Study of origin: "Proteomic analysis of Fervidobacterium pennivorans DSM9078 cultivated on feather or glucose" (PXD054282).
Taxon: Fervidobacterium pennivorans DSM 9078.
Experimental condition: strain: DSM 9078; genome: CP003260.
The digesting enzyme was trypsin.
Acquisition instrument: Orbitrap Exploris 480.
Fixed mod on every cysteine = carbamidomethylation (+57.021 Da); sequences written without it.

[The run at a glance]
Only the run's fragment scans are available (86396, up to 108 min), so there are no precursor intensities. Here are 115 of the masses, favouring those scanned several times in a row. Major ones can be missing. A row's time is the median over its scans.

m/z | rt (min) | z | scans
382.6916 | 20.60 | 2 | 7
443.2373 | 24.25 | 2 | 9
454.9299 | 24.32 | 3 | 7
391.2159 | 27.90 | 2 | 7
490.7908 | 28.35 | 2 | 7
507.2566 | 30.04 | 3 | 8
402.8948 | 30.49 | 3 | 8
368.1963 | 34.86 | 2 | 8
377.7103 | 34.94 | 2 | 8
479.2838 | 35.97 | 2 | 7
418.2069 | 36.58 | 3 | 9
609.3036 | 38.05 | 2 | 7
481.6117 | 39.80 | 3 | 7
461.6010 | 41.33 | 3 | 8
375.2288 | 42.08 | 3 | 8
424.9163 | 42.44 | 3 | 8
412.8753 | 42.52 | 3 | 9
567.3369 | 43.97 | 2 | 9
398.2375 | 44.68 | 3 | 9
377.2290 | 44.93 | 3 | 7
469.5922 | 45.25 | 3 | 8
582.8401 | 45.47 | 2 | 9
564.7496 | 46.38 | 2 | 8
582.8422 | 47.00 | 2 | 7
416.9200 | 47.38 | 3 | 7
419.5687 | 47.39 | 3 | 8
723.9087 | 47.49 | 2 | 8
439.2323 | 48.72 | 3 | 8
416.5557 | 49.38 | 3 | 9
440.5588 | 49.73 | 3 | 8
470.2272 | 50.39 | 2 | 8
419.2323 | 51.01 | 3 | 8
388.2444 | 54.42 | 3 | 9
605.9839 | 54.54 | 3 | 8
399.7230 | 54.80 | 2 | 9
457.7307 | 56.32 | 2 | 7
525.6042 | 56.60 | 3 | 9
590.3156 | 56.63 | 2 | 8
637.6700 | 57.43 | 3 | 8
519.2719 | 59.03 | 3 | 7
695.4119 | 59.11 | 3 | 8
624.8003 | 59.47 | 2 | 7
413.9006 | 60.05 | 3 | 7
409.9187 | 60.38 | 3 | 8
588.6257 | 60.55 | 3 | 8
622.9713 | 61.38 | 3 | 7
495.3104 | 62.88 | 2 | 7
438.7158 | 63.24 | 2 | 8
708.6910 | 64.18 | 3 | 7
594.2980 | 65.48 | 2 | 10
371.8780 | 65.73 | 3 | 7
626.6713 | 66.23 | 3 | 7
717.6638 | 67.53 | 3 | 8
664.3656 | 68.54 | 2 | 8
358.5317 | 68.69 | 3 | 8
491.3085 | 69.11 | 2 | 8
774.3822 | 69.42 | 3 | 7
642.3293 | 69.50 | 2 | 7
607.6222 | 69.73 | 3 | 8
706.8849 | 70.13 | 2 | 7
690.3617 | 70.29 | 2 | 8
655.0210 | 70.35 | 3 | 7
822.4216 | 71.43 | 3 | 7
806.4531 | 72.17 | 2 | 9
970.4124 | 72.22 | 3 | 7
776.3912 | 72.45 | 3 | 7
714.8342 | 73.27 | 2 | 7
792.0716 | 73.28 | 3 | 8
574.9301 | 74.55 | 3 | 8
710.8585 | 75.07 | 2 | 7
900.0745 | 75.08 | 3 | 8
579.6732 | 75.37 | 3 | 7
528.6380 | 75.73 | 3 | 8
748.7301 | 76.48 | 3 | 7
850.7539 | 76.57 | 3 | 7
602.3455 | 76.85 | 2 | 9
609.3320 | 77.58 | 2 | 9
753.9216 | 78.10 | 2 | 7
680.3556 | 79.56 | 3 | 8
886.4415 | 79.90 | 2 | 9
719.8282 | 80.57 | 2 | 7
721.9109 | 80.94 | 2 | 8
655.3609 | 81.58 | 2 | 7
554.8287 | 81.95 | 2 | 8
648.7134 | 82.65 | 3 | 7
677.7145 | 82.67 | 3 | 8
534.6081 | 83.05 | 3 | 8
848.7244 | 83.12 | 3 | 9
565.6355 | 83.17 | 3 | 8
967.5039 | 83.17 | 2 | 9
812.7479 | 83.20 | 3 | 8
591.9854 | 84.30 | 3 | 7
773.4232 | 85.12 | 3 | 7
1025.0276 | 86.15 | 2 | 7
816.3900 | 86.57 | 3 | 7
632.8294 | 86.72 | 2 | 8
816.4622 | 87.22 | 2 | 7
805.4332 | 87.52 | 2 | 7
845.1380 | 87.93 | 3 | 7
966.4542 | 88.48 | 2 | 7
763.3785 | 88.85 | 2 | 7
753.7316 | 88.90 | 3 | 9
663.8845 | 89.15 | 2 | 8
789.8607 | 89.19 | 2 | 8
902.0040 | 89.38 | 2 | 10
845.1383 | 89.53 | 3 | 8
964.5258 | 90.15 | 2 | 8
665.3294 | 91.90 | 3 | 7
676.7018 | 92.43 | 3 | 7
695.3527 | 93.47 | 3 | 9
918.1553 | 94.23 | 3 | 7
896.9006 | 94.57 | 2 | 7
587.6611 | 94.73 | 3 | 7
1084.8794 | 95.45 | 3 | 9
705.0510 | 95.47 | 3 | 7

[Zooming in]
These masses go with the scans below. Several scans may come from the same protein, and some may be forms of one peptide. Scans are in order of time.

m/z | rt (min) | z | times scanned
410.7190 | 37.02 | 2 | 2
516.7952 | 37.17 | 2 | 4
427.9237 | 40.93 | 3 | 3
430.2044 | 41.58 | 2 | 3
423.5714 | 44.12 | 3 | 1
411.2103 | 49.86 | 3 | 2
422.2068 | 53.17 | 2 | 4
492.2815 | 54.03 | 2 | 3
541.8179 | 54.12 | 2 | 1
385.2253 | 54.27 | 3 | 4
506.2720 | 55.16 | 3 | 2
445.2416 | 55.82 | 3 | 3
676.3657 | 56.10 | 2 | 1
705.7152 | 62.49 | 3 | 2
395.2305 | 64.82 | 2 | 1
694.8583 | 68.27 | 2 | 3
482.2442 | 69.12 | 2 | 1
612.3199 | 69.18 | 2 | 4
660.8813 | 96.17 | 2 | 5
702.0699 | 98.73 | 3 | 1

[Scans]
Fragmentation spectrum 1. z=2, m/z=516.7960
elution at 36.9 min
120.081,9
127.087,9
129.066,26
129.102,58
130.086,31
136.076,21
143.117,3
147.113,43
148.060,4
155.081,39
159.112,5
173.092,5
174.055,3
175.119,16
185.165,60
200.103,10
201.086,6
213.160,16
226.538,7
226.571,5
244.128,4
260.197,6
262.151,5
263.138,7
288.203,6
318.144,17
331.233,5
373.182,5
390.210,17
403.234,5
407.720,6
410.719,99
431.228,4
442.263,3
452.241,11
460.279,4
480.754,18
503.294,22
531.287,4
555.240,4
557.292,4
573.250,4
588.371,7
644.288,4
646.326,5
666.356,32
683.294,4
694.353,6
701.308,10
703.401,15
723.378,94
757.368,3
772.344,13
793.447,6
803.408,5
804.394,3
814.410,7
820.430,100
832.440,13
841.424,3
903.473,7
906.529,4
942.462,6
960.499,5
Sequence: IVPGYIQSR
Chance of being right: 0.99
Source protein: Carbohydrate ABC transporter substrate-binding protein, CUT1 family (Ferpe_0815, H9UBN8)
Fragment assignments: 127.087 = PG-CO internal, 136.076 = immonium Y, 155.081 = PG internal, 175.119 = y1, 185.165 = a2, 213.160 = b2, 262.151 = y2, 318.144 = PGY internal, 373.182 = y3-NH3, 390.210 = y3, 410.719 = y7++, 431.228 = PGYI internal, 503.294 = y4, 666.356 = y5, 723.378 = y6, 803.408 = y7-NH3, 820.430 = y7

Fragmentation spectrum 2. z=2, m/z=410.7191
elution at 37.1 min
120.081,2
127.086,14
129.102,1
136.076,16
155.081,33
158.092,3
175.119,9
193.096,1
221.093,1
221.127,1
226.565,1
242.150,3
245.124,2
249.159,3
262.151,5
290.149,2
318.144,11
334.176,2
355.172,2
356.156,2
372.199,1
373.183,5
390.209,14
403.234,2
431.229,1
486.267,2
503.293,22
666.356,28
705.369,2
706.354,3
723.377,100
Against scan 1, this peptide measures about 212.15 Da lighter. Recurring here: that scan's y1, y2, y3, y4, y5 and y6.
Sequence: PGYIQSR
Chance of being right: 0.99
Source protein: Carbohydrate ABC transporter substrate-binding protein, CUT1 family (Ferpe_0815, H9UBN8)
Fragment assignments: 127.086 = a2, 136.076 = immonium Y, 155.081 = b2, 158.092 = y1-NH3, 175.119 = y1, 193.096 = GY-CO internal, 221.093 = GY internal, 242.150 = IQ internal, 245.124 = y2-NH3, 262.151 = y2, 290.149 = a3, 318.144 = b3, 334.176 = GYI internal, 372.199 = y3-H2O, 373.183 = y3-NH3, 390.209 = y3, 403.234 = a4, 431.229 = b4, 486.267 = y4-NH3, 503.293 = y4, 666.356 = y5, 705.369 = y6-H2O, 706.354 = y6-NH3, 723.377 = y6

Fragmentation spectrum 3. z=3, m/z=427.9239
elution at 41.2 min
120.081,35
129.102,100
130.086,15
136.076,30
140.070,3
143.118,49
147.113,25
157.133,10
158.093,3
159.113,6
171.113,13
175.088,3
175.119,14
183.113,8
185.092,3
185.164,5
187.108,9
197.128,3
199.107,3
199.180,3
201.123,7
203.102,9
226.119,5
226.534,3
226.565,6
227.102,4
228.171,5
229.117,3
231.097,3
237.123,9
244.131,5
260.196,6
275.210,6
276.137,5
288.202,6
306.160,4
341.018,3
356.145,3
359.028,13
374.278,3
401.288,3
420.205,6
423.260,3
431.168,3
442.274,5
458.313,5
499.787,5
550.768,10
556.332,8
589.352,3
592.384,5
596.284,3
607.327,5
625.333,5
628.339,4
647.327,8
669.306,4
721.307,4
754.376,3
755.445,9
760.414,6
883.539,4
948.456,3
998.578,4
Sequence: AVLDKYFAVKK
Chance of being right: 0.99
Source protein: Carbohydrate ABC transporter substrate-binding protein, CUT1 family (Ferpe_0815, H9UBN8)
Fragment assignments: 120.081 = immonium F, 129.102 = y1-H2O, 130.086 = y1-NH3, 136.076 = immonium Y, 143.118 = a2, 147.113 = y1, 171.113 = b2, 275.210 = y2, 374.278 = y3, 442.274 = y7++, 499.787 = y8++, 556.332 = y9++, 592.384 = y5, 755.445 = y6, 883.539 = y7, 998.578 = y8

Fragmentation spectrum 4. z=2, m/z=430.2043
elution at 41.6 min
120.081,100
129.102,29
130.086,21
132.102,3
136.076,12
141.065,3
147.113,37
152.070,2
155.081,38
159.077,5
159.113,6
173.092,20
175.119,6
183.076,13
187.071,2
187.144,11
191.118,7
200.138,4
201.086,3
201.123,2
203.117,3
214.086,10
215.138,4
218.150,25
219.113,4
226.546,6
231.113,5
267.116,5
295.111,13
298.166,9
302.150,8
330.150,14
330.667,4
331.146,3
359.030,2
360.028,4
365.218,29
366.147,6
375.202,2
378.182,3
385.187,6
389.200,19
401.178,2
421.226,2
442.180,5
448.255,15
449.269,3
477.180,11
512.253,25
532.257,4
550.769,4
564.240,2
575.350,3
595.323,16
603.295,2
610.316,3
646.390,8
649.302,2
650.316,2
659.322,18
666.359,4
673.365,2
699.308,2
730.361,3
Sequence: EAFM(+15.99)FAK
Chance of being right: 0.99
Source protein: Carbohydrate ABC transporter substrate-binding protein, CUT1 family (Ferpe_0815, H9UBN8)
Fragment assignments: 120.081 = immonium F, 129.102 = y1-H2O, 130.086 = y1-NH3, 147.113 = y1, 173.092 = a2, 183.076 = b2-H2O, 191.118 = AF-CO internal, 200.138 = y2-H2O, 201.086 = b2, 201.123 = y2-NH3, 218.150 = y2, 219.113 = AF internal, 267.116 = FM(+15.99)-CO internal, 295.111 = FM(+15.99) internal, 365.218 = y3, 366.147 = AFM(+15.99) internal, 442.180 = FM(+15.99)F internal, 448.255 = y4-CH4SO, 477.180 = b4-H2O, 512.253 = y4, 595.323 = y5-CH4SO, 649.302 = b6-CH4SO, 659.322 = y5, 666.359 = y6-CH4SO, 730.361 = y6

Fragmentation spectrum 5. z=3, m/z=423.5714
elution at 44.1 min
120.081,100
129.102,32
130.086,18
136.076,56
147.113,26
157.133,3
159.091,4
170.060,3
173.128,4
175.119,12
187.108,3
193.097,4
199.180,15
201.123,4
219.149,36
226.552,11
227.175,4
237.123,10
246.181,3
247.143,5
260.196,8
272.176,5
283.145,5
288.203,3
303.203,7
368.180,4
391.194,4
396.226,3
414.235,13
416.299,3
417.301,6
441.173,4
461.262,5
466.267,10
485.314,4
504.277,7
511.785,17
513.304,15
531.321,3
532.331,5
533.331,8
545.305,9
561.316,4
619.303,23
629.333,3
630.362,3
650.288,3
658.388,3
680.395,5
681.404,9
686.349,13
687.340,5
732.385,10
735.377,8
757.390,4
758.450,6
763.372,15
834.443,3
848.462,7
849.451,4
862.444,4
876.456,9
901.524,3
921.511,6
Sequence: FVTYGRDGILK
Chance of being right: 0.99
Source protein: Carbohydrate ABC transporter substrate-binding protein, CUT1 family (Ferpe_0815, H9UBN8)
Fragment assignments: 120.081 = immonium F, 129.102 = y1-H2O, 130.086 = y1-NH3, 136.076 = immonium Y, 147.113 = y1, 173.128 = VT-CO internal, 199.180 = IL-CO internal, 201.123 = VT internal, 219.149 = a2, 227.175 = IL internal, 247.143 = b2, 260.196 = y2, 461.262 = y8++, 511.785 = y9++, 561.316 = y10++, 758.450 = y7, 921.511 = y8

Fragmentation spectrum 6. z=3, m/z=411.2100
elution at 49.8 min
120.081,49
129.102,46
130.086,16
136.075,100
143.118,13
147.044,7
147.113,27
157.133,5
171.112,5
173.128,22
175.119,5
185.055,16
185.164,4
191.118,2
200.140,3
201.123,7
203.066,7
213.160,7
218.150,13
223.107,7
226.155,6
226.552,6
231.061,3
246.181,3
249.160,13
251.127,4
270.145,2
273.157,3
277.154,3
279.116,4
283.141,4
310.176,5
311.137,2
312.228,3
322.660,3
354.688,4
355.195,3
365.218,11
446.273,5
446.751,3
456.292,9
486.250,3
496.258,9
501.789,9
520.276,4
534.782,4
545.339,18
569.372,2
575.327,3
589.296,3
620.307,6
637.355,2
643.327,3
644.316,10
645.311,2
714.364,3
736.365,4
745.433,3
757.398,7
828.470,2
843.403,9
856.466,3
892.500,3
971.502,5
Against scan 4, this peptide measures about 372.21 Da heavier. The peaks in common include that scan's y1, y2 and y3.
Sequence: YPKEAFMFAK
Chance of being right: 0.99
Source protein: Carbohydrate ABC transporter substrate-binding protein, CUT1 family (Ferpe_0815, H9UBN8)
Fragment assignments: 120.081 = immonium F, 129.102 = y1-H2O, 130.086 = y1-NH3, 136.075 = immonium Y, 147.113 = y1, 200.140 = y2-H2O, 201.123 = y2-NH3, 218.150 = y2, 226.155 = PK internal, 279.116 = FM internal, 355.195 = PKE internal, 365.218 = y3, 486.250 = y8++, 496.258 = y4, 534.782 = y9++, 589.296 = b5, 643.327 = y5, 714.364 = y6, 736.365 = b6, 843.403 = y7, 971.502 = y8

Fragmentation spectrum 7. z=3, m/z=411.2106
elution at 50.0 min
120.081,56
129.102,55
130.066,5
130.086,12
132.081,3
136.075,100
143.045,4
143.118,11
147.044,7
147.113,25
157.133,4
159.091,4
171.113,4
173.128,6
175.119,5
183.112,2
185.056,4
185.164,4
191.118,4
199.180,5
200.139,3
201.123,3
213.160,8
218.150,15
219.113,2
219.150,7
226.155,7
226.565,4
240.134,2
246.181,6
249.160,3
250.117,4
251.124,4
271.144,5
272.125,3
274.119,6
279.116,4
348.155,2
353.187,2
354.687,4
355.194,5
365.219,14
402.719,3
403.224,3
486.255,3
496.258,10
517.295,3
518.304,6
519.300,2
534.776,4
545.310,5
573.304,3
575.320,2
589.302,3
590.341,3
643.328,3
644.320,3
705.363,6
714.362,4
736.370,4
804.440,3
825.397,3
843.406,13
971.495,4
Same precursor as scan 6 and at about the same time. Shared peaks include that scan's y3, y4, y5, y6, y7, y8, y8++ and y9++.
Sequence: YPKEAFMFAK
Chance of being right: 0.99
Source protein: Carbohydrate ABC transporter substrate-binding protein, CUT1 family (Ferpe_0815, H9UBN8)
Fragment assignments: 120.081 = immonium F, 129.102 = y1-H2O, 130.086 = y1-NH3, 136.075 = immonium Y, 147.113 = y1, 183.112 = y3++, 191.118 = AF-CO internal, 200.139 = y2-H2O, 201.123 = y2-NH3, 218.150 = y2, 219.113 = AF internal, 226.155 = PK internal, 251.124 = b4-NH3++, 279.116 = FM internal, 348.155 = EAF internal, 365.219 = y3, 486.255 = y8++, 496.258 = y4, 534.776 = y9++, 573.304 = PKEAF internal, 589.302 = b5, 643.328 = y5, 714.362 = y6, 736.370 = b6, 825.397 = y7-H2O, 843.406 = y7, 971.495 = y8

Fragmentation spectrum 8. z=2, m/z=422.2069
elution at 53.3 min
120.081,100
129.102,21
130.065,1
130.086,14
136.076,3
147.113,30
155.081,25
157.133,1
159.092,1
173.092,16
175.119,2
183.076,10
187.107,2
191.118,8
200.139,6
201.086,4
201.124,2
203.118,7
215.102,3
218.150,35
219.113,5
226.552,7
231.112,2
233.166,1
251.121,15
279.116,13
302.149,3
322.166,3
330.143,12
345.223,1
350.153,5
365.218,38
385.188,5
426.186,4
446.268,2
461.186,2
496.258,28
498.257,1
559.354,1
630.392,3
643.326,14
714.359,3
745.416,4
Against scan 4, the neutral mass is about 15.99 Da lighter. Shared peaks include that scan's b2, y1, y2 and y3. Shifted by that mass: that scan's y4 to 496.258, y5 to 643.326, y6 to 714.359.
Sequence: EAFMFAK
Chance of being right: 0.99
Source protein: Carbohydrate ABC transporter substrate-binding protein, CUT1 family (Ferpe_0815, H9UBN8)
Fragment assignments: 120.081 = immonium F, 129.102 = y1-H2O, 130.086 = y1-NH3, 147.113 = y1, 173.092 = a2, 183.076 = b2-H2O, 191.118 = AF-CO internal, 200.139 = y2-H2O, 201.086 = b2, 201.124 = y2-NH3, 218.150 = y2, 219.113 = AF internal, 251.121 = FM-CO internal, 279.116 = FM internal, 322.166 = y5++, 330.143 = b3-H2O, 350.153 = AFM internal, 365.218 = y3, 426.186 = FMF internal, 461.186 = b4-H2O, 496.258 = y4, 643.326 = y5, 714.359 = y6

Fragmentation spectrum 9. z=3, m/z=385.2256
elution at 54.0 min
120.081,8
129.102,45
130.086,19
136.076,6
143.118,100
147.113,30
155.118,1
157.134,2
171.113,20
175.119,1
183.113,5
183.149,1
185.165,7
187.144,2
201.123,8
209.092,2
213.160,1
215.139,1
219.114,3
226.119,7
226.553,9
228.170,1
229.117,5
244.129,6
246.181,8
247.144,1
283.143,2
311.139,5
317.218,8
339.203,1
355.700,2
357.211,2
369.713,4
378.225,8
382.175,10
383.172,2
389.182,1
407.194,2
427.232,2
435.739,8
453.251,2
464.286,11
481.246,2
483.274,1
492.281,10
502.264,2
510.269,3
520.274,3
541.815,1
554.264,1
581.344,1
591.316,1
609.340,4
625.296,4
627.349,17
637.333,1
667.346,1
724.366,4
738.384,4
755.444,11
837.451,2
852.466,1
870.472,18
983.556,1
Against scan 3, the neutral mass is about 128.09 Da lighter. The peaks in common include scan 3's b2 and y1. Shifted by that mass, divided by the ion's charge: scan 3's y3 to 246.181 (y2 here), y5 to 464.286 (y4 here), y6 to 627.349 (y5 here), y7 to 755.444 (y6 here), y7++ to 378.225 (y6++ here).
Sequence: AVLDKYFAVK
Chance of being right: 0.99
Source protein: Carbohydrate ABC transporter substrate-binding protein, CUT1 family (Ferpe_0815, H9UBN8)
Fragment assignments: 120.081 = immonium F, 129.102 = y1-H2O, 130.086 = y1-NH3, 136.076 = immonium Y, 143.118 = a2, 147.113 = y1, 171.113 = b2, 185.165 = VL-CO internal, 201.123 = LD-CO internal, 213.160 = VL internal, 219.114 = FA internal, 228.170 = y2-H2O, 229.117 = LD internal, 244.129 = DK internal, 246.181 = y2, 283.143 = YF-CO internal, 311.139 = YF internal, 317.218 = y3, 357.211 = LDK internal, 369.713 = y6-NH3++, 378.225 = y6++, 382.175 = YFA internal, 407.194 = DKY internal, 435.739 = y7++, 464.286 = y4, 481.246 = YFAV internal, 483.274 = y8-H2O++, 492.281 = y8++, 510.269 = KYFA internal, 520.274 = LDKY internal, 541.815 = y9++, 554.264 = DKYF internal, 627.349 = y5, 755.444 = y6, 837.451 = b7, 852.466 = y7-H2O, 870.472 = y7, 983.556 = y8

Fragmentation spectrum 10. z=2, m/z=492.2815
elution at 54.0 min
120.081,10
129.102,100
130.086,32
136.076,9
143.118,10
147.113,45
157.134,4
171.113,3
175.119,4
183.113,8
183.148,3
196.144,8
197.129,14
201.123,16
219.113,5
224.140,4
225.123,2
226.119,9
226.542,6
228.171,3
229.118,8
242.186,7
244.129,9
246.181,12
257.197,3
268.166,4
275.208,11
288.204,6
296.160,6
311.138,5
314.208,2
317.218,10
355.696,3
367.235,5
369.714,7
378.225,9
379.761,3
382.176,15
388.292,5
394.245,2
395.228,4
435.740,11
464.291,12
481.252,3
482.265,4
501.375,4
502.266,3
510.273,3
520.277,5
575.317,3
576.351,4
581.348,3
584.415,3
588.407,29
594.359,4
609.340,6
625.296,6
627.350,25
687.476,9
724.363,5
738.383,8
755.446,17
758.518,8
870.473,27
Against scan 9, this peptide measures about 170.11 Da lighter. Shared peaks include that scan's y2, y3, y4, y5, y6, y6++, y7 and y7++.
Sequence: LDKYFAVK
Chance of being right: 0.99
Source protein: Carbohydrate ABC transporter substrate-binding protein, CUT1 family (Ferpe_0815, H9UBN8)
Fragment assignments: 120.081 = immonium F, 129.102 = y1-H2O, 130.086 = y1-NH3, 136.076 = immonium Y, 143.118 = AV-CO internal, 147.113 = y1, 171.113 = AV internal, 201.123 = a2, 219.113 = FA internal, 228.171 = y2-H2O, 229.118 = b2, 244.129 = DK internal, 246.181 = y2, 311.138 = YF internal, 317.218 = y3, 369.714 = y6-NH3++, 378.225 = y6++, 382.176 = YFA internal, 435.740 = y7++, 464.291 = y4, 502.266 = b4-H2O, 510.273 = KYFA internal, 520.277 = b4, 627.350 = y5, 738.383 = b6, 755.446 = y6, 870.473 = y7

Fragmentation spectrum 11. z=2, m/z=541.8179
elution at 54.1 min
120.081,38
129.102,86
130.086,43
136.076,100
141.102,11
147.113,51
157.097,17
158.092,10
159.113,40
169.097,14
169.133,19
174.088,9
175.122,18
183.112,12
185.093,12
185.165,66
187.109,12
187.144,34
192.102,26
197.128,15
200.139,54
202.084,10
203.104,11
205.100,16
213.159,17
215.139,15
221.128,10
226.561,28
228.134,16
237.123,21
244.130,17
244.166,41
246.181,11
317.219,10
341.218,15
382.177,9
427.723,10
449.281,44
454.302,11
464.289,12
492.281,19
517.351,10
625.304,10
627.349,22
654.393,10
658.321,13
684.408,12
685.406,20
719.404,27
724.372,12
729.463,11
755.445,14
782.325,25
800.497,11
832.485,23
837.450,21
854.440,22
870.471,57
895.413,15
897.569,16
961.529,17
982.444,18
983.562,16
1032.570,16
Relative to scan 9, the neutral mass is about 71.03 Da lighter. Recurring here: that scan's y2, y3, y4, y5, y6, y7, y8 and y8++.
Sequence: VLDKYFAVK
Chance of being right: 0.99
Source protein: Carbohydrate ABC transporter substrate-binding protein, CUT1 family (Ferpe_0815, H9UBN8)
Fragment assignments: 120.081 = immonium F, 129.102 = y1-H2O, 130.086 = y1-NH3, 136.076 = immonium Y, 147.113 = y1, 185.165 = a2, 213.159 = b2, 246.181 = y2, 317.219 = y3, 382.177 = YFA internal, 464.289 = y4, 492.281 = y8++, 627.349 = y5, 755.445 = y6, 837.450 = b7, 870.471 = y7, 983.562 = y8

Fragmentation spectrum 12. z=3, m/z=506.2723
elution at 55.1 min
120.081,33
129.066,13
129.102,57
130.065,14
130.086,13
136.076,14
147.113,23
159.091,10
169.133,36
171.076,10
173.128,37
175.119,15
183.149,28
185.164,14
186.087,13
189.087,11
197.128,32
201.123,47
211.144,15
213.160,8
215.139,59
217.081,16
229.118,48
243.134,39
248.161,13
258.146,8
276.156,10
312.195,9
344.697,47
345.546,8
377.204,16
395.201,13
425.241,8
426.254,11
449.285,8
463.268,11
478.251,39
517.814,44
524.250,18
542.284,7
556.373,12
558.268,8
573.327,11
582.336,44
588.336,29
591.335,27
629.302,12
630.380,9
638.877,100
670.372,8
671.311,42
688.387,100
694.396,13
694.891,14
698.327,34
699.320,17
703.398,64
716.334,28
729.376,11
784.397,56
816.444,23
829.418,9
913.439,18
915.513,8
Sequence: KNEWASLPLTTEK
Chance of being right: 0.99
Source protein: Carbohydrate ABC transporter substrate-binding protein, CUT1 family (Ferpe_0815, H9UBN8)
Fragment assignments: 129.102 = y1-H2O, 130.086 = y1-NH3, 147.113 = y1, 159.091 = immonium W, 258.146 = y2-H2O, 276.156 = y2, 312.195 = PLT internal, 344.697 = y6++, 377.204 = y3, 478.251 = y4, 542.284 = PLTTE internal, 558.268 = b4, 573.327 = y5-H2O, 591.335 = y5, 629.302 = b5, 670.372 = y6-H2O, 688.387 = y6, 698.327 = b6-H2O, 716.334 = b6, 829.418 = b7

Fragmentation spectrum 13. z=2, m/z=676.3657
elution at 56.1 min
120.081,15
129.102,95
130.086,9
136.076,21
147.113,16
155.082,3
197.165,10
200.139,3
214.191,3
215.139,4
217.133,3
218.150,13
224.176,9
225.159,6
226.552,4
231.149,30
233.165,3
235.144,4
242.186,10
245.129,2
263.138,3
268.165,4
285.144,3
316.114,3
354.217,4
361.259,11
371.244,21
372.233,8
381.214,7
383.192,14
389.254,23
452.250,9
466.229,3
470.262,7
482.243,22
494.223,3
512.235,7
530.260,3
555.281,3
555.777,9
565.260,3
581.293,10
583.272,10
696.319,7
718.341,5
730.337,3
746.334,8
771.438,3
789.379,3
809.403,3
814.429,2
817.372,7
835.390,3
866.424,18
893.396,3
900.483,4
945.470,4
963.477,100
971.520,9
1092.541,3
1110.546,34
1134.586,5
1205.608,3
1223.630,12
Sequence: KLFPGLDEAYAK
Chance of being right: 0.99
Source protein: Carbohydrate ABC transporter substrate-binding protein, CUT1 family (Ferpe_0815, H9UBN8)
Fragment assignments: 120.081 = immonium F, 129.102 = y1-H2O, 130.086 = y1-NH3, 136.076 = immonium Y, 147.113 = y1, 155.082 = PG internal, 200.139 = y2-H2O, 214.191 = a2, 217.133 = FP-CO internal, 218.150 = y2, 224.176 = b2-H2O, 225.159 = b2-NH3, 242.186 = b2, 245.129 = FP internal, 268.165 = PGL internal, 316.114 = DEA internal, 361.259 = a3, 371.244 = b3-H2O, 381.214 = y3, 383.192 = PGLD internal, 389.254 = b3, 452.250 = y4, 482.243 = y9++, 512.235 = PGLDE internal, 555.777 = y10++, 581.293 = y5, 583.272 = PGLDEA internal, 696.319 = y6, 771.438 = b7, 809.403 = y7, 866.424 = y8, 900.483 = b8, 945.470 = y9-H2O, 963.477 = y9, 971.520 = b9, 1092.541 = y10-H2O, 1110.546 = y10, 1134.586 = b10, 1223.630 = y11

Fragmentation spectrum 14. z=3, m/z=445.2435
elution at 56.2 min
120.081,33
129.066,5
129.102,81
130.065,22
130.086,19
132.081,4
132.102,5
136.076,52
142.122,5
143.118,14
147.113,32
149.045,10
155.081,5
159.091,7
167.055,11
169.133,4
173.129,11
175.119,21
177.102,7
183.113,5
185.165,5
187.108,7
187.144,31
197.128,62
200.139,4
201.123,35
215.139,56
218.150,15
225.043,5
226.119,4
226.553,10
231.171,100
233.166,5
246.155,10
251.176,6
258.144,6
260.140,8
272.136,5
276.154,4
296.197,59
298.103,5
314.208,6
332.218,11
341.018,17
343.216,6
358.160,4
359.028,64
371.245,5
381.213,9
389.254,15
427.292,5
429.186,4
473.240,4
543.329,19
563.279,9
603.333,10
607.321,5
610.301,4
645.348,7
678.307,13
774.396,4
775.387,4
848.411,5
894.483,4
Sequence: KLFPGLDE(-18.01)AYAK
Chance of being right: 0.50
Lower-ranked matches: KLFPGLD(-18.01)EAYAK 0.40
These differ only in where the modification sits.
Source protein: Carbohydrate ABC transporter substrate-binding protein, CUT1 family (Ferpe_0815, H9UBN8)
Fragment assignments (top candidate): 120.081 = immonium F, 129.102 = y1-H2O, 130.086 = y1-NH3, 136.076 = immonium Y, 147.113 = y1, 200.139 = y2-H2O, 201.123 = y2-NH3, 218.150 = y2, 298.103 = DE(-18.01)A internal, 371.245 = b3-H2O, 381.213 = y3, 389.254 = b3, 473.240 = y9++, 543.329 = b5, 563.279 = y5, 678.307 = y6, 848.411 = y8

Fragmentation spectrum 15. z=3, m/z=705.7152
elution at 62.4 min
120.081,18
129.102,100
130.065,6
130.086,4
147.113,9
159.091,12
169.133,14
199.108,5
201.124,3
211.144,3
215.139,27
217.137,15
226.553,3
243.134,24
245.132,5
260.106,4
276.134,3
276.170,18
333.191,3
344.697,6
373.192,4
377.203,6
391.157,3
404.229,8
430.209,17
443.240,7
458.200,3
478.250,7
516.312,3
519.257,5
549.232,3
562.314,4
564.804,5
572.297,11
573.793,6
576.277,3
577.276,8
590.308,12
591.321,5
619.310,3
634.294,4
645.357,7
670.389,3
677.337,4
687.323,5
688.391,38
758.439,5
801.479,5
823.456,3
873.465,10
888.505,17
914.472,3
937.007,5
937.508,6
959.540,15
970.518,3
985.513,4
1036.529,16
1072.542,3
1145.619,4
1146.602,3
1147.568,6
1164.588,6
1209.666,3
Relative to scan 12, the neutral mass is about 598.33 Da heavier. Shared peaks include scan 12's y1, y3, y4, y6 and y6++.
Sequence: LELDKKNEWASLPLTTEK
Chance of being right: 0.99
Source protein: Carbohydrate ABC transporter substrate-binding protein, CUT1 family (Ferpe_0815, H9UBN8)
Fragment assignments: 129.102 = y1-H2O, 130.086 = y1-NH3, 147.113 = y1, 159.091 = immonium W, 215.139 = a2, 243.134 = b2, 344.697 = y6++, 377.203 = y3, 478.250 = y4, 564.804 = y10-NH3++, 688.391 = y6, 801.479 = y7, 888.505 = y8, 937.007 = y16++, 937.508 = y16++ isotope, 959.540 = y9, 970.518 = b8, 1145.619 = y10
Probable co-eluting peptide: LMQYDIEQQLK, 2+, precursor 704.86. Ions: 245.132 = b2, 373.192 = b3, 516.312 = y4, 645.357 = y5, 758.439 = y6, 873.465 = y7, 1036.529 = y8, 1164.588 = y9

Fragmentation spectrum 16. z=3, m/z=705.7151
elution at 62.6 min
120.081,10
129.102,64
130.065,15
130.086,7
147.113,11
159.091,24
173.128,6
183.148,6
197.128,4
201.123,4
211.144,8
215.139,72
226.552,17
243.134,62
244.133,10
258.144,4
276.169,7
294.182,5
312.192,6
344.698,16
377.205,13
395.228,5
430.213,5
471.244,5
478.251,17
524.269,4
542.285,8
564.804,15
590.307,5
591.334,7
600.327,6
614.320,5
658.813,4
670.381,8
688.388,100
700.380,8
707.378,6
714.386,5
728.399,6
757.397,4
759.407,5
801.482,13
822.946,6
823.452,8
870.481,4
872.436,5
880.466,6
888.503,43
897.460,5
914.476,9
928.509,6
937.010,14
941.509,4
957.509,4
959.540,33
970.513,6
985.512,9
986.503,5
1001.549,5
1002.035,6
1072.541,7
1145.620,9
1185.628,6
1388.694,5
The same precursor as scan 15 and at about the same time. Shared peaks include that scan's y3, y4, y6, y6++, y8, y9, y10 and y16++.
Sequence: LELDKKNEWASLPLTTEK
Chance of being right: 0.99
Source protein: Carbohydrate ABC transporter substrate-binding protein, CUT1 family (Ferpe_0815, H9UBN8)
Fragment assignments: 129.102 = y1-H2O, 130.086 = y1-NH3, 147.113 = y1, 159.091 = immonium W, 173.128 = SL-CO internal, 183.148 = LP-CO internal, 201.123 = SL internal, 211.144 = LP internal, 215.139 = a2, 243.134 = b2, 258.144 = y2-H2O, 294.182 = PLT-H2O internal, 312.192 = PLT internal, 344.698 = y6++, 377.205 = y3, 471.244 = b4, 478.251 = y4, 542.285 = PLTTE internal, 564.804 = y10-NH3++, 591.334 = y5, 614.320 = b10++, 670.381 = y6-H2O, 688.388 = y6, 714.386 = b12++, 822.946 = y14++, 823.452 = y14++ isotope, 880.466 = y15++, 888.503 = y8, 937.010 = y16++, 959.540 = y9, 970.513 = b8, 1145.620 = y10, 1388.694 = y12

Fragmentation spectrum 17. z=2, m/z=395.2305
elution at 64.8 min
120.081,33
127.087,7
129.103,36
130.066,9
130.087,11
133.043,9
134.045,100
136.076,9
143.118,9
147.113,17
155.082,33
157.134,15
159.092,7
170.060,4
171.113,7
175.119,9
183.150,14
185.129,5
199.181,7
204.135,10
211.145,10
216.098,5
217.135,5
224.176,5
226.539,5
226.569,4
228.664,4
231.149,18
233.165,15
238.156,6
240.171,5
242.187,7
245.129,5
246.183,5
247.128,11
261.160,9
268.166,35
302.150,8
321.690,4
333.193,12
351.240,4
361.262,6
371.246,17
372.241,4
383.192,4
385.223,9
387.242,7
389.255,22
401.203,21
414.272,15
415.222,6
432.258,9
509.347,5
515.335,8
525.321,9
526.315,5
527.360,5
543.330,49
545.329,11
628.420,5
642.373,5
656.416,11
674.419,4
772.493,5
Compared with scan 13, this peptide measures about 562.27 Da lighter. Shared peaks include scan 13's b2 and b3. Moved by the same mass: that scan's y6 to 134.045 (y1 here), y7 to 247.128 (y2 here), y9 to 401.203 (y4 here).
Sequence: KLFPGLD
Chance of being right: 0.90
Source protein: Carbohydrate ABC transporter substrate-binding protein, CUT1 family (Ferpe_0815, H9UBN8)
Fragment assignments: 120.081 = immonium F, 134.045 = y1, 224.176 = b2-H2O, 242.187 = b2, 247.128 = y2, 268.166 = PGL internal, 302.150 = FPG internal, 361.262 = a3, 371.246 = b3-H2O, 383.192 = y4-H2O, 389.255 = b3, 401.203 = y4, 515.335 = a5, 525.321 = b5-H2O, 543.330 = b5, 628.420 = a6, 656.416 = b6

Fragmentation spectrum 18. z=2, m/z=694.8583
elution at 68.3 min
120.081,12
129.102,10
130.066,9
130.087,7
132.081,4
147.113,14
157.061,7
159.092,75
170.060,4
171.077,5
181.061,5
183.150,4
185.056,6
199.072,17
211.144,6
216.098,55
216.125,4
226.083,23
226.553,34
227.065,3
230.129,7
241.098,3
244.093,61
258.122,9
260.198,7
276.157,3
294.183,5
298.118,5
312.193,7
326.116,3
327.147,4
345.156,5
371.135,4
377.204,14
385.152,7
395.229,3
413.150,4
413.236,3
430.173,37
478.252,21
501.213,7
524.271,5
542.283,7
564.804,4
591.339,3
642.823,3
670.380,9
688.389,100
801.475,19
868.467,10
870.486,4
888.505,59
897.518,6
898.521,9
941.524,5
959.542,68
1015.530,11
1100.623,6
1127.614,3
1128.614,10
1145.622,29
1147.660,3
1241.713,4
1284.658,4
Relative to scan 12, this peptide measures about 128.09 Da lighter. Shared peaks include that scan's y1, y2, y3, y4, y5 and y6. Shifted by that mass: that scan's b4 to 430.173 (b3 here), b5 to 501.213 (b4 here).
Sequence: NEWASLPLTTEK
Chance of being right: 0.99
Source protein: Carbohydrate ABC transporter substrate-binding protein, CUT1 family (Ferpe_0815, H9UBN8)
Fragment assignments: 129.102 = y1-H2O, 130.087 = y1-NH3, 147.113 = y1, 159.092 = immonium W, 183.150 = LP-CO internal, 211.144 = LP internal, 216.098 = a2, 226.083 = b2-H2O, 227.065 = b2-NH3, 244.093 = b2, 276.157 = y2, 294.183 = PLT-H2O internal, 312.193 = PLT internal, 327.147 = WAS-H2O internal, 345.156 = WAS internal, 377.204 = y3, 413.150 = b3-NH3, 430.173 = b3, 478.252 = y4, 501.213 = b4, 542.283 = PLTTE internal, 564.804 = y10-NH3++, 591.339 = y5, 670.380 = y6-H2O, 688.389 = y6, 801.475 = y7, 888.505 = y8, 941.524 = y9-H2O, 959.542 = y9, 1127.614 = y10-H2O, 1145.622 = y10

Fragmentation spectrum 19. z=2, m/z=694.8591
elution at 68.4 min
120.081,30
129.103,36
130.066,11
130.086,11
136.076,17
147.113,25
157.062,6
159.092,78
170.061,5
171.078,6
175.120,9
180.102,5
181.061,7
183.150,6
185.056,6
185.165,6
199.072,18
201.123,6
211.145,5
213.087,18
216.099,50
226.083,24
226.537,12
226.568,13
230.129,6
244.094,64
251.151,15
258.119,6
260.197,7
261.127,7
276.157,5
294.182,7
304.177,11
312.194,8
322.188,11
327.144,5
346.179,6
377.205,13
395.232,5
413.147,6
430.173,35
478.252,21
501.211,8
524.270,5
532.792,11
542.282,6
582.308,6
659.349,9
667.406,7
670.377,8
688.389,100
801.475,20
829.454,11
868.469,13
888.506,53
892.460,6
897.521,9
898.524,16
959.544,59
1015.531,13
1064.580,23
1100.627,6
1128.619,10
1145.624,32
The same precursor as scan 18 and at about the same time. Recurring here: scan 18's y2, y3, y4, y6, y7, y8, y9 and y10.
Sequence: NEWASLPLTTEK
Chance of being right: 0.99
Source protein: Carbohydrate ABC transporter substrate-binding protein, CUT1 family (Ferpe_0815, H9UBN8)
Fragment assignments: 129.103 = y1-H2O, 130.086 = y1-NH3, 147.113 = y1, 159.092 = immonium W, 183.150 = LP-CO internal, 201.123 = SL internal, 211.145 = LP internal, 216.099 = a2, 226.083 = b2-H2O, 244.094 = b2, 276.157 = y2, 294.182 = PLT-H2O internal, 312.194 = PLT internal, 377.205 = y3, 413.147 = b3-NH3, 430.173 = b3, 478.252 = y4, 501.211 = b4, 542.282 = PLTTE internal, 670.377 = y6-H2O, 688.389 = y6, 801.475 = y7, 888.506 = y8, 959.544 = y9, 1145.624 = y10

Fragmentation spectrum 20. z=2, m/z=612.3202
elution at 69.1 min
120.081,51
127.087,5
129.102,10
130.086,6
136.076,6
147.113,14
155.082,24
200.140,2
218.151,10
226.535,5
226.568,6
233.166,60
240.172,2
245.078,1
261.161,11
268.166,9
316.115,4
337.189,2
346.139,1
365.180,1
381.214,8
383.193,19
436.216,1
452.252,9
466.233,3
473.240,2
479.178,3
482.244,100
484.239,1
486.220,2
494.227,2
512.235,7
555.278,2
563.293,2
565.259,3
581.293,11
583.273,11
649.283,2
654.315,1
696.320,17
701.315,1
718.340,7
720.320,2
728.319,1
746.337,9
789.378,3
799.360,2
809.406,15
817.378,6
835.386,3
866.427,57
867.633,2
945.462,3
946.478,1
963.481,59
Compared with scan 13, this peptide measures about 128.09 Da lighter. Recurring here: that scan's y3, y4, y5, y6, y7, y8, y9 and y9++. Shifted by that mass: that scan's b3 to 261.161 (b2 here).
Sequence: LFPGLDEAYAK
Chance of being right: 0.99
Source protein: Carbohydrate ABC transporter substrate-binding protein, CUT1 family (Ferpe_0815, H9UBN8)
Fragment assignments: 120.081 = immonium F, 127.087 = PG-CO internal, 129.102 = y1-H2O, 130.086 = y1-NH3, 136.076 = immonium Y, 147.113 = y1, 155.082 = PG internal, 200.140 = y2-H2O, 218.151 = y2, 233.166 = a2, 245.078 = DE internal, 261.161 = b2, 268.166 = PGL internal, 316.115 = DEA internal, 381.214 = y3, 383.193 = PGLD internal, 452.252 = y4, 473.240 = y9-H2O++, 479.178 = DEAY internal, 482.244 = y9++, 512.235 = PGLDE internal, 581.293 = y5, 583.273 = PGLDEA internal, 696.320 = y6, 809.406 = y7, 866.427 = y8, 945.462 = y9-H2O, 963.481 = y9

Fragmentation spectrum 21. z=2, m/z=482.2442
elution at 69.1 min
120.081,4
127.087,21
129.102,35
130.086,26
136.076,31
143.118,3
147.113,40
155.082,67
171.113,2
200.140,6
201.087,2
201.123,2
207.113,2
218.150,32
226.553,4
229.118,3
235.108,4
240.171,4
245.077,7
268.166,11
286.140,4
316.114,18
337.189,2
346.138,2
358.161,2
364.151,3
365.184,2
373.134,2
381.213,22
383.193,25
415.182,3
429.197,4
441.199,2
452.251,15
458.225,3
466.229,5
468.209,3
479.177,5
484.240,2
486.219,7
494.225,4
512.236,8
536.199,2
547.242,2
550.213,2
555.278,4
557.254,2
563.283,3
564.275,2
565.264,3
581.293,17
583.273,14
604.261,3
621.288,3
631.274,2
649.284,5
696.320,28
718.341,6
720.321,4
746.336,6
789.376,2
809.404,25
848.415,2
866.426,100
Relative to scan 20, the neutral mass is about 260.15 Da lighter. Shared peaks include scan 20's y1, y2, y3, y4, y5, y6, y7 and y8.
Sequence: PGLDEAYAK
Chance of being right: 0.99
Source protein: Carbohydrate ABC transporter substrate-binding protein, CUT1 family (Ferpe_0815, H9UBN8)
Fragment assignments: 127.087 = a2, 129.102 = y1-H2O, 130.086 = y1-NH3, 136.076 = immonium Y, 143.118 = GL-CO internal, 147.113 = y1, 155.082 = b2, 171.113 = GL internal, 200.140 = y2-H2O, 201.087 = EA internal, 201.123 = y2-NH3, 207.113 = AY-CO internal, 218.150 = y2, 229.118 = LD internal, 235.108 = AY internal, 240.171 = a3, 245.077 = DE internal, 268.166 = b3, 286.140 = GLD internal, 316.114 = DEA internal, 346.138 = EAY-H2O internal, 358.161 = LDE internal, 364.151 = EAY internal, 365.184 = b4-H2O, 381.213 = y3, 383.193 = b4, 415.182 = GLDE internal, 429.197 = LDEA internal, 452.251 = y4, 479.177 = DEAY internal, 484.240 = a5, 494.225 = b5-H2O, 512.236 = b5, 555.278 = a6, 563.283 = y5-H2O, 565.264 = b6-H2O, 581.293 = y5, 583.273 = b6, 696.320 = y6, 718.341 = a7, 746.336 = b7, 809.404 = y7, 848.415 = y8-H2O, 866.426 = y8

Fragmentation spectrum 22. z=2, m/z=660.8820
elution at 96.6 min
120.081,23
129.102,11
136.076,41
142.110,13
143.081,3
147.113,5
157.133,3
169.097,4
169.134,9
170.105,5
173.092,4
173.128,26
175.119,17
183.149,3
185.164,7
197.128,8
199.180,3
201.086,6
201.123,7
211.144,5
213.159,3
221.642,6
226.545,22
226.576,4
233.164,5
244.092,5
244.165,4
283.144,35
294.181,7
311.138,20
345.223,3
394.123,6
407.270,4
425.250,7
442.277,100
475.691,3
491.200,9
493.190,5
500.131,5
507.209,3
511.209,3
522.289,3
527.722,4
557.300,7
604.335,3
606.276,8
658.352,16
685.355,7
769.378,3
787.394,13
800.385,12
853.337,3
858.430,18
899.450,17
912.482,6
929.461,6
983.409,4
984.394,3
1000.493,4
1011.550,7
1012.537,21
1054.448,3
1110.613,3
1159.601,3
Sequence: IPVVGDFFVISK
Chance of being right: 0.90
Source protein: Carbohydrate ABC transporter substrate-binding protein, CUT1 family (Ferpe_0815, H9UBN8)
Fragment assignments: 120.081 = immonium F, 129.102 = y1-H2O, 147.113 = y1, 183.149 = a2, 211.144 = b2, 604.335 = y11++, 912.482 = y8, 1011.550 = y9, 1110.613 = y10
Probable co-eluting peptide: YFIVDYDIFK, 2+, precursor 661.84. Ions: 294.181 = y2, 311.138 = b2, 522.289 = y4, 685.355 = y5, 800.385 = y6, 899.450 = y7, 1012.537 = y8, 1159.601 = y9

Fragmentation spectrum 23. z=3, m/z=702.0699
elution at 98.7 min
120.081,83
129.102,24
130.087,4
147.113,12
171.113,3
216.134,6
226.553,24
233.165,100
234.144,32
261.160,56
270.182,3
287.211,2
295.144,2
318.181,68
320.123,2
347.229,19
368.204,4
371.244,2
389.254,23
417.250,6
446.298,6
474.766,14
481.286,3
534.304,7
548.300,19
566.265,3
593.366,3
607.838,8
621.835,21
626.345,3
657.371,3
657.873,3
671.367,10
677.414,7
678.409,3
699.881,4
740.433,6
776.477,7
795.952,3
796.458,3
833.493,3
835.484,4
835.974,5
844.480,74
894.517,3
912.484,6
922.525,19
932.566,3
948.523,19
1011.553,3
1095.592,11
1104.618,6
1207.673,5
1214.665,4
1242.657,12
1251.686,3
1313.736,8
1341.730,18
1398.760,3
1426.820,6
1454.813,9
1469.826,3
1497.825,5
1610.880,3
Against scan 22, this peptide measures about 783.44 Da heavier. Recurring here: scan 22's y1, y8 and y9.
Sequence: FIGVPGGRIPVVGDFFVISK
Chance of being right: 0.99
Source protein: Carbohydrate ABC transporter substrate-binding protein, CUT1 family (Ferpe_0815, H9UBN8)
Fragment assignments: 120.081 = immonium F, 129.102 = y1-H2O, 130.087 = y1-NH3, 147.113 = y1, 171.113 = IG internal, 216.134 = y2-H2O, 233.165 = a2, 234.144 = y2, 261.160 = b2, 270.182 = IGV internal, 295.144 = FF internal, 318.181 = b3, 320.123 = GDF internal, 347.229 = y3, 368.204 = PGGR internal, 389.254 = a4, 417.250 = b4, 446.298 = y4, 481.286 = PGGRI internal, 593.366 = y5, 740.433 = y6, 795.952 = y15++, 796.458 = y15++ isotope, 835.974 = y16-NH3++, 844.480 = y16++, 912.484 = y8, 922.525 = y18++, 1011.553 = y9, 1207.673 = y11

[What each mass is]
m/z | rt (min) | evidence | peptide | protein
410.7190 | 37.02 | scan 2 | PGYIQSR | Carbohydrate ABC transporter substrate-binding protein, CUT1 family (H9UBN8)
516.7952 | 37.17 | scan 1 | IVPGYIQSR | Carbohydrate ABC transporter substrate-binding protein, CUT1 family (H9UBN8)
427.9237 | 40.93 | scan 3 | AVLDKYFAVKK | Carbohydrate ABC transporter substrate-binding protein, CUT1 family (H9UBN8)
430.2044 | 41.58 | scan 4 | EAFM(+15.99)FAK | Carbohydrate ABC transporter substrate-binding protein, CUT1 family (H9UBN8)
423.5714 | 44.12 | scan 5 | FVTYGRDGILK | Carbohydrate ABC transporter substrate-binding protein, CUT1 family (H9UBN8)
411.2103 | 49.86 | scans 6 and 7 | YPKEAFMFAK | Carbohydrate ABC transporter substrate-binding protein, CUT1 family (H9UBN8)
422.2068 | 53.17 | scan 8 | EAFMFAK | Carbohydrate ABC transporter substrate-binding protein, CUT1 family (H9UBN8)
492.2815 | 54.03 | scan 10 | LDKYFAVK | Carbohydrate ABC transporter substrate-binding protein, CUT1 family (H9UBN8)
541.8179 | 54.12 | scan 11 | VLDKYFAVK | Carbohydrate ABC transporter substrate-binding protein, CUT1 family (H9UBN8)
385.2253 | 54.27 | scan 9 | AVLDKYFAVK | Carbohydrate ABC transporter substrate-binding protein, CUT1 family (H9UBN8)
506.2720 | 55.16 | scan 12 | KNEWASLPLTTEK | Carbohydrate ABC transporter substrate-binding protein, CUT1 family (H9UBN8)
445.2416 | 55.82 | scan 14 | KLFPGLDE(-18.01)AYAK (site uncertain) | Carbohydrate ABC transporter substrate-binding protein, CUT1 family (H9UBN8)
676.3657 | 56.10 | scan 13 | KLFPGLDEAYAK | Carbohydrate ABC transporter substrate-binding protein, CUT1 family (H9UBN8)
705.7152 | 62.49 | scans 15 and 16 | LELDKKNEWASLPLTTEK | Carbohydrate ABC transporter substrate-binding protein, CUT1 family (H9UBN8)
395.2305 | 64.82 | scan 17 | KLFPGLD | Carbohydrate ABC transporter substrate-binding protein, CUT1 family (H9UBN8)
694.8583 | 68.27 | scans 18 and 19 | NEWASLPLTTEK | Carbohydrate ABC transporter substrate-binding protein, CUT1 family (H9UBN8)
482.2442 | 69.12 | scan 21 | PGLDEAYAK | Carbohydrate ABC transporter substrate-binding protein, CUT1 family (H9UBN8)
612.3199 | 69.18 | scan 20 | LFPGLDEAYAK | Carbohydrate ABC transporter substrate-binding protein, CUT1 family (H9UBN8)
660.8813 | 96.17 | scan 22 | IPVVGDFFVISK | Carbohydrate ABC transporter substrate-binding protein, CUT1 family (H9UBN8)
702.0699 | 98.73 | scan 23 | FIGVPGGRIPVVGDFFVISK | Carbohydrate ABC transporter substrate-binding protein, CUT1 family (H9UBN8)

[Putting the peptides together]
- Scans 1, 2, 3, 4, 5, 6, 7, 8, 9, 10, 11, 12, 13, 14, 15, 16, 17, 18, 19, 20, 21, 22 and 23: 18 peptides of Carbohydrate ABC transporter substrate-binding protein, CUT1 family (Ferpe_0815, H9UBN8). These scans cover residues 273-292, 296-316, 318-357 and 368-376 of its 434 residues.